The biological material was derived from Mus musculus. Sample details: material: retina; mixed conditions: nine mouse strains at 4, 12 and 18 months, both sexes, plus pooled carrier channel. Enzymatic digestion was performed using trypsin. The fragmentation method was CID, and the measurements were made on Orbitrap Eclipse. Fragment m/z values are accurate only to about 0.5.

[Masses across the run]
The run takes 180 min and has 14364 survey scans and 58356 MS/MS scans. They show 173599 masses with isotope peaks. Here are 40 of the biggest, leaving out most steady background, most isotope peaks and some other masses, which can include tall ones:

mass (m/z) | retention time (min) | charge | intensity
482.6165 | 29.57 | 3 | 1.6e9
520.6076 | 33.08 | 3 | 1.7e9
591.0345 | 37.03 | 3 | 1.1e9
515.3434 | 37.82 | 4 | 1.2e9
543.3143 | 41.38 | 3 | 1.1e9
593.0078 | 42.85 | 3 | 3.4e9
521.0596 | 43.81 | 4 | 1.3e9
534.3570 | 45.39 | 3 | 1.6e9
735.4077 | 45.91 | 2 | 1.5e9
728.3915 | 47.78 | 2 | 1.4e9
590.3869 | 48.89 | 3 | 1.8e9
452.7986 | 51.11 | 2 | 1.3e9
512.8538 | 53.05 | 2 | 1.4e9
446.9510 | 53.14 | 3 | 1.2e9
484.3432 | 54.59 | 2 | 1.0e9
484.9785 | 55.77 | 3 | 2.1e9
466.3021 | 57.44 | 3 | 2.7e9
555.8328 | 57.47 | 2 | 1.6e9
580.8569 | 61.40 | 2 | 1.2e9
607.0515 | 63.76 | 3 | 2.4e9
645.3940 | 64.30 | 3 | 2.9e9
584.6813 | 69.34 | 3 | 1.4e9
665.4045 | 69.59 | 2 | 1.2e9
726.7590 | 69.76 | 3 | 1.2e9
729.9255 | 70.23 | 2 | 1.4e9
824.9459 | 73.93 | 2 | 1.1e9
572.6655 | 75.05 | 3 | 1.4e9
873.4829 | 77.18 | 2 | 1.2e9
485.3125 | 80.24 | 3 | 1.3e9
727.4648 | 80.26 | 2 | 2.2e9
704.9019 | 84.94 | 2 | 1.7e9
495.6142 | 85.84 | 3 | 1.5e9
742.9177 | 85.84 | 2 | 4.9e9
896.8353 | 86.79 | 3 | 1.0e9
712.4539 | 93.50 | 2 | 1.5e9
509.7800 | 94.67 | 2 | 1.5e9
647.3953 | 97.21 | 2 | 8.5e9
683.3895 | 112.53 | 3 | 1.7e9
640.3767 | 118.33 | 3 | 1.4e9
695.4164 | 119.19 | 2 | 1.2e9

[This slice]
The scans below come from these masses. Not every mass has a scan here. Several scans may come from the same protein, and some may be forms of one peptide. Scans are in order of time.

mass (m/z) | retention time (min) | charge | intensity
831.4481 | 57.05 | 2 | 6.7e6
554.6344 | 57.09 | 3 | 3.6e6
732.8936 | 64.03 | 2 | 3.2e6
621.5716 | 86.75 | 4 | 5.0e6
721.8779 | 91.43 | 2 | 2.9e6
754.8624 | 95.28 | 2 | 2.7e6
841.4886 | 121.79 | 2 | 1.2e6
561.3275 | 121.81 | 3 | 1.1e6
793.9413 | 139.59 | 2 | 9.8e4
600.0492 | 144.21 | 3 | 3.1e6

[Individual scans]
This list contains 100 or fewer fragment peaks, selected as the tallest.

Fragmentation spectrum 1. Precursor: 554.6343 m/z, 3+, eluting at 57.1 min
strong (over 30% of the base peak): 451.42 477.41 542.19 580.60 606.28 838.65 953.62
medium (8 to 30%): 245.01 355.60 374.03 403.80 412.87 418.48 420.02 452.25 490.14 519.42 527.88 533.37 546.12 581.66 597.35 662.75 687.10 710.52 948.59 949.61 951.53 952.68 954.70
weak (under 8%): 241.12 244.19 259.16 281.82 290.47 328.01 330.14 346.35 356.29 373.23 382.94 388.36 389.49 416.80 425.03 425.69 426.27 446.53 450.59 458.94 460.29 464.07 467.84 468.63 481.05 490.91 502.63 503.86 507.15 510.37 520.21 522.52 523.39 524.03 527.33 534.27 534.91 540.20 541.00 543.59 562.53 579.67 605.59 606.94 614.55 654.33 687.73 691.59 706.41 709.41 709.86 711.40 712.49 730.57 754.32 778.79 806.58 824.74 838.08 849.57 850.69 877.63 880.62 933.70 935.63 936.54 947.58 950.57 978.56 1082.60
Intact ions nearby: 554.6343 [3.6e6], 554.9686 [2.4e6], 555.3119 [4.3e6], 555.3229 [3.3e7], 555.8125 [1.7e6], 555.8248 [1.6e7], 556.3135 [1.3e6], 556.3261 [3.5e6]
Potential peptides: {"[TMTpro]-IYEQDEEK[TMTpro]": "very high, 99%"}
Fragment ions: 451.42 = y1, 542.19 = b6^2+, 580.60 = y2, 838.65 = b4, 606.28 = b7^2+, 953.62 = b5, 952.68 = y5, 710.52 = b3, 418.48 = b1, 954.70 = b5 M+1, 452.25 = y1 M+1, 581.66 = y2 M+1, 420.02 = b4^2+, 355.60 = y3^2+, 412.87 = y4^2+, 691.59 = y3-H2O, 711.40 = b3 M+1, 562.53 = y2-H2O

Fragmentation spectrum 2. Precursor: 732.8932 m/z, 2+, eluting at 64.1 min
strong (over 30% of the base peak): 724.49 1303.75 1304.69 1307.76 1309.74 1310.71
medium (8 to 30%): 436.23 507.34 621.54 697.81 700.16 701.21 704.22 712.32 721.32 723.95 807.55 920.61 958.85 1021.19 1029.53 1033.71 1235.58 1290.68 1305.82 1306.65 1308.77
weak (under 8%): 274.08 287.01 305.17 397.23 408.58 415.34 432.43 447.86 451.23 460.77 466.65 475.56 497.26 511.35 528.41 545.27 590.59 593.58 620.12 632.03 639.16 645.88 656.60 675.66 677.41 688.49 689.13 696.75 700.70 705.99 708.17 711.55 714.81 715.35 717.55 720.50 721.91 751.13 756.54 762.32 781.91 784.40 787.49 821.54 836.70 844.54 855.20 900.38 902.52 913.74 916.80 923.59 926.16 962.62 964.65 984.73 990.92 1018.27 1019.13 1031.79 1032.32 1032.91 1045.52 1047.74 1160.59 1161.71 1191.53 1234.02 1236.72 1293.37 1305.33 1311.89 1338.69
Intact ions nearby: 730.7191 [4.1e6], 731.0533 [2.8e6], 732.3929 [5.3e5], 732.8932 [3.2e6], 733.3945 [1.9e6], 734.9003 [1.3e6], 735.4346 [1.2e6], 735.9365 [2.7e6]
Potential peptides: {"[TMTpro]-MANDAILQER": "very high, 99%"}
Fragment ions: 1029.53 = y9, 920.61 = b6, 1033.71 = b7, 436.23 = b1, 723.95 = precursor-H2O^2+, 807.55 = b5, 1290.68 = b9, 958.85 = y8, 621.54 = b3, 507.34 = b2, 528.41 = y4-NH3, 1161.71 = b8, 432.43 = y3, 711.55 = y6-H2O, 844.54 = y7, 593.58 = a3, 415.34 = y3-NH3, 902.52 = b6-H2O

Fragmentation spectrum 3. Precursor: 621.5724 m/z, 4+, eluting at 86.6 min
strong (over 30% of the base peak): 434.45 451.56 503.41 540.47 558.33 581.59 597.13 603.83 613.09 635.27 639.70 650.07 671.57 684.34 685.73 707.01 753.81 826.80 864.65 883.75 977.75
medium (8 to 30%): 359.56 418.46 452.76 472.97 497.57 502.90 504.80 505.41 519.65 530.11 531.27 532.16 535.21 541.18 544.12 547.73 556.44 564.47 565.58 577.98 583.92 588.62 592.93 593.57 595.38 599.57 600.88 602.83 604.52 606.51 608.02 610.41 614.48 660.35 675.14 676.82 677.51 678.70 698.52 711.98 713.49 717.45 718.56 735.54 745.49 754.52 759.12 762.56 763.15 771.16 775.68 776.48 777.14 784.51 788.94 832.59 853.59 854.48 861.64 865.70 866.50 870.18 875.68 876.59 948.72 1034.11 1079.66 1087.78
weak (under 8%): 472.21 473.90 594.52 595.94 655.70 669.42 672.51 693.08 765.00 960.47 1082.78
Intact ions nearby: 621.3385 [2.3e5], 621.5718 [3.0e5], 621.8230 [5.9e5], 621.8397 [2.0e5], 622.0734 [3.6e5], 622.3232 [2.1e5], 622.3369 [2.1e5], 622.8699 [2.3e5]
Potential peptides: {"[TMTpro]-ITSEELHYFVQNHFTSAR": "very high, 99%"}
Fragment ions: 685.73 = y11^2+, 581.59 = y5, 977.75 = b6, 864.65 = b5, 883.75 = b12^2+, 753.81 = y12^2+ or b10-H2O^2+, 503.41 = y12^3+, 434.45 = y4, 826.80 = b11^2+, 684.34 = b14^3+, 635.27 = b13^3+, 639.70 = b8^2+, 603.83 = y10^2+, 735.54 = b4, 606.51 = b3, 762.56 = b10^2+, 865.70 = b5 M+1, 418.46 = b1, 718.56 = y6, 564.47 = y5-NH3, 832.59 = y7

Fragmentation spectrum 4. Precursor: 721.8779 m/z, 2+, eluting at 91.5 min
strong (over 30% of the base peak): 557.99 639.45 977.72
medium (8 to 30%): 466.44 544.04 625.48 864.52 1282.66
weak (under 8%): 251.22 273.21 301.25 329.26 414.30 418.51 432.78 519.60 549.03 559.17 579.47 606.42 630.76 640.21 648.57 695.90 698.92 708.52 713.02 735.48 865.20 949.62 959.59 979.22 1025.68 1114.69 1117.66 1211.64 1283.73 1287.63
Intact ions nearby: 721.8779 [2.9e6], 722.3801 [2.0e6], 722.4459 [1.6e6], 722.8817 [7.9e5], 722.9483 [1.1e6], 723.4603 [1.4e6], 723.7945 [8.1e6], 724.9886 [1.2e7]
Compared with scan 3, the neutral mass is about 1040.52 Da lighter. Shared peaks include scan 3's b1, b4, b5, b6 and b8^2+.
Potential peptides: {"[TMTpro]-ITSEELHYF": "very high, 99%"}
Fragment ions: 557.99 = b7^2+, 977.72 = b6, 639.45 = b8^2+, 864.52 = b5, 466.44 = y3, 713.02 = precursor-H2O^2+, 1114.69 = b7, 579.47 = y4, 418.51 = b1, 329.26 = y2, 1025.68 = y8, 735.48 = b4

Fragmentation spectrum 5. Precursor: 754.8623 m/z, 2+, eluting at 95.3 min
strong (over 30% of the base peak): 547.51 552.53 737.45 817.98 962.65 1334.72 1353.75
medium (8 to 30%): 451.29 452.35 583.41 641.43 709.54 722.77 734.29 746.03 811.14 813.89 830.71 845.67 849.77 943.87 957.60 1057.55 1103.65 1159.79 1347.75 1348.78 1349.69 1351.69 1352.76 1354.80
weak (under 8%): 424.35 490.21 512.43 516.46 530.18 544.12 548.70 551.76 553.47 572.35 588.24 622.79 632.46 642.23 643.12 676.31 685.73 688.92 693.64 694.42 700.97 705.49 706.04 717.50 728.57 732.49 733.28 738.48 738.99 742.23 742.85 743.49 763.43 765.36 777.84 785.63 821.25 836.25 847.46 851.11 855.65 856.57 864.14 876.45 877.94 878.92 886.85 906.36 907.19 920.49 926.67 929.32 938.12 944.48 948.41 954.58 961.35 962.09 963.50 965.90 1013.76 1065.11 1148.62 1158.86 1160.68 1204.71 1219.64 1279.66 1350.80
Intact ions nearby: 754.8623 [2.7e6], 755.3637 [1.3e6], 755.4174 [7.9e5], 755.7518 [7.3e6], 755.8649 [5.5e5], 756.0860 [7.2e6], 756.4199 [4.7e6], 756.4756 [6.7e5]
Potential peptides: {"[TMTpro]-FMYTDWADR": "very high, 99%"}
Fragment ions: 962.65 = b5, 547.51 = y4, 1334.72 = b8, 746.03 = precursor-H2O^2+, 1057.55 = y8, 452.35 = b1, 583.41 = b2, 847.46 = b4, 1219.64 = b7, 728.57 = b3-H2O, 1148.62 = b6, 963.50 = b5 M+1, 763.43 = y6, 424.35 = a1, 944.48 = b5-H2O, 548.70 = y4 M+1

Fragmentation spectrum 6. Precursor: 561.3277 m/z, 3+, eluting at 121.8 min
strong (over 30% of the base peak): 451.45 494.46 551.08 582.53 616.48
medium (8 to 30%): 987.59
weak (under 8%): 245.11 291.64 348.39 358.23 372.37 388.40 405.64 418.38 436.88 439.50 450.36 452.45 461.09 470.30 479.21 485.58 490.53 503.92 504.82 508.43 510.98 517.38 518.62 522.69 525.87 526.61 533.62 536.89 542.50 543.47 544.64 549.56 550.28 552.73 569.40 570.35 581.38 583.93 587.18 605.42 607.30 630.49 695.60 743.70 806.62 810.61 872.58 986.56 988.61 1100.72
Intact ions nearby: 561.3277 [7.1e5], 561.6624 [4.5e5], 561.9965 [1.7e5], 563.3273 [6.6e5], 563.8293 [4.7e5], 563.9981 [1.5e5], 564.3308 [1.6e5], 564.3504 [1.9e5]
Potential peptides: {"[TMTpro]-LPDLEDLMK[TMTpro]": "very high, 99%"}
Fragment ions: 551.08 = b7^2+, 451.45 = y1, 582.53 = y2, 616.48 = b8^2+, 494.46 = b6^2+, 987.59 = b6, 452.45 = y1 M+1, 418.38 = b1, 436.88 = b5^2+, 988.61 = b6 M+1, 743.70 = b4, 348.39 = y3^2+, 872.58 = b5, 695.60 = y3, 1100.72 = b7, 630.49 = b3, 810.61 = y4

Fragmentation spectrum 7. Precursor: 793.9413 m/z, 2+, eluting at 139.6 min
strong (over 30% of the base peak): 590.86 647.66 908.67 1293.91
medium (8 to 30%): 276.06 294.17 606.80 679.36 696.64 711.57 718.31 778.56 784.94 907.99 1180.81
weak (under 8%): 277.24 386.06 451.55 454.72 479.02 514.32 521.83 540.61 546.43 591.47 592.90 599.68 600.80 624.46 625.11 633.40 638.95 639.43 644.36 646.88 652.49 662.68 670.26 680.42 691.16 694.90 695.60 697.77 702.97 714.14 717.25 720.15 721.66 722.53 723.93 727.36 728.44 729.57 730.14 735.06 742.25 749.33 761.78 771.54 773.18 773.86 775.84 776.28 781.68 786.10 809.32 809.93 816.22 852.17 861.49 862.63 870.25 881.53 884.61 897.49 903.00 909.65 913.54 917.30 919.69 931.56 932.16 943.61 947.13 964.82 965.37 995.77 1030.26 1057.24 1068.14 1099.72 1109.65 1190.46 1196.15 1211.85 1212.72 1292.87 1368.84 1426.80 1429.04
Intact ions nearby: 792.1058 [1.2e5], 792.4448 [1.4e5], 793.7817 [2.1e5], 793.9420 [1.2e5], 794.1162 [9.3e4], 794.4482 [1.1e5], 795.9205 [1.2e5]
Potential peptides: {"[TMTpro]-YDLLVSNAIQF": "very high, 99%"}
Fragment ions: 1293.91 = b9, 908.67 = b5, 679.36 = y6, 1180.81 = b8, 294.17 = y2, 778.56 = y7, 696.64 = b3, 784.94 = precursor-H2O^2+, 995.77 = b6, 697.77 = b3 M+1, 680.42 = y6 M+1, 781.68 = a4, 1109.65 = b7, 909.65 = b5 M+1

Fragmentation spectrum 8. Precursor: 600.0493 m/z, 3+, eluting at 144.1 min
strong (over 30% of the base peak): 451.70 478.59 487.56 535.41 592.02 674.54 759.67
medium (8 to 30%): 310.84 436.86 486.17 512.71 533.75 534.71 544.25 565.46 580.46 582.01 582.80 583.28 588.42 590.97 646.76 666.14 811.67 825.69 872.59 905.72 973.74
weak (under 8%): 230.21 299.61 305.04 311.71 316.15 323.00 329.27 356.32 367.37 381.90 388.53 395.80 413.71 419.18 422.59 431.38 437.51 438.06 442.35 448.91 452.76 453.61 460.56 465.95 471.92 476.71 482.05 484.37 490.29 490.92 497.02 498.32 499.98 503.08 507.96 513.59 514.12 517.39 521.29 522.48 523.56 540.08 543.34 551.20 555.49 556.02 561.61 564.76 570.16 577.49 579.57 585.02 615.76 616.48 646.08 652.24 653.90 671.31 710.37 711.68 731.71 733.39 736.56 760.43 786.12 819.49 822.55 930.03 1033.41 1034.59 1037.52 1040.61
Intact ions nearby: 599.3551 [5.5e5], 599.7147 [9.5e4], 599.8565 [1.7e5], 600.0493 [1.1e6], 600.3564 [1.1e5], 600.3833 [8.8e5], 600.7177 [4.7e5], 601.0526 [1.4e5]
Potential peptides: {"[TMTpro]-VEILLTNLFK[TMTpro]": "very high, 99%"}
Fragment ions: 451.70 = y1, 535.41 = b7-H2O^2+, 674.54 = b9^2+, 759.67 = b4, 478.59 = b6-H2O^2+, 592.02 = b8-H2O^2+, 487.56 = b6^2+, 436.86 = b5^2+, 646.76 = b3, 872.59 = b5, 825.69 = y4, 973.74 = b6, 580.46 = y2-H2O, 452.76 = y1 M+1, 711.68 = y3

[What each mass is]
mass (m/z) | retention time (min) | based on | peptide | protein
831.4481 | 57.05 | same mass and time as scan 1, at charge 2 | [TMTpro]-IYEQDEEK[TMTpro] | Glod4
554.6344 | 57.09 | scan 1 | [TMTpro]-IYEQDEEK[TMTpro] | Glod4
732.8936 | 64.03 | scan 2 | [TMTpro]-MANDAILQER | Ncoa5
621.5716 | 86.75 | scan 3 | [TMTpro]-ITSEELHYFVQNHFTSAR | Uqcrc2
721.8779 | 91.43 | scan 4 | [TMTpro]-ITSEELHYF | Uqcrc2
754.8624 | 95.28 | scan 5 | [TMTpro]-FMYTDWADR | Nlgn2 (or a close relative)
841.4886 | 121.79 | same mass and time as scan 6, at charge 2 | [TMTpro]-LPDLEDLMK[TMTpro] | Glod4
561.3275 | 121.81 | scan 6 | [TMTpro]-LPDLEDLMK[TMTpro] | Glod4
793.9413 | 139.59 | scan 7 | [TMTpro]-YDLLVSNAIQF | Cse1l
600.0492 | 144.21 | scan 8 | [TMTpro]-VEILLTNLFK[TMTpro] | Cse1l

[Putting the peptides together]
- Scans 1 and 6: 2 peptides of Glyoxalase domain-containing protein 4 (Glod4, Q9CPV4). These scans cover residues 163-170 and 211-219 of its 298 residues.
- Scans 3 and 4: 2 peptides of Cytochrome b-c1 complex subunit 2, mitochondrial (Uqcrc2, Q9DB77). These scans cover residues 200-217 of its 453 residues.
- Scans 7 and 8: 2 peptides of Exportin-2 (Cse1l, Q9ERK4). These scans cover residues 310-320 and 550-559 of its 971 residues.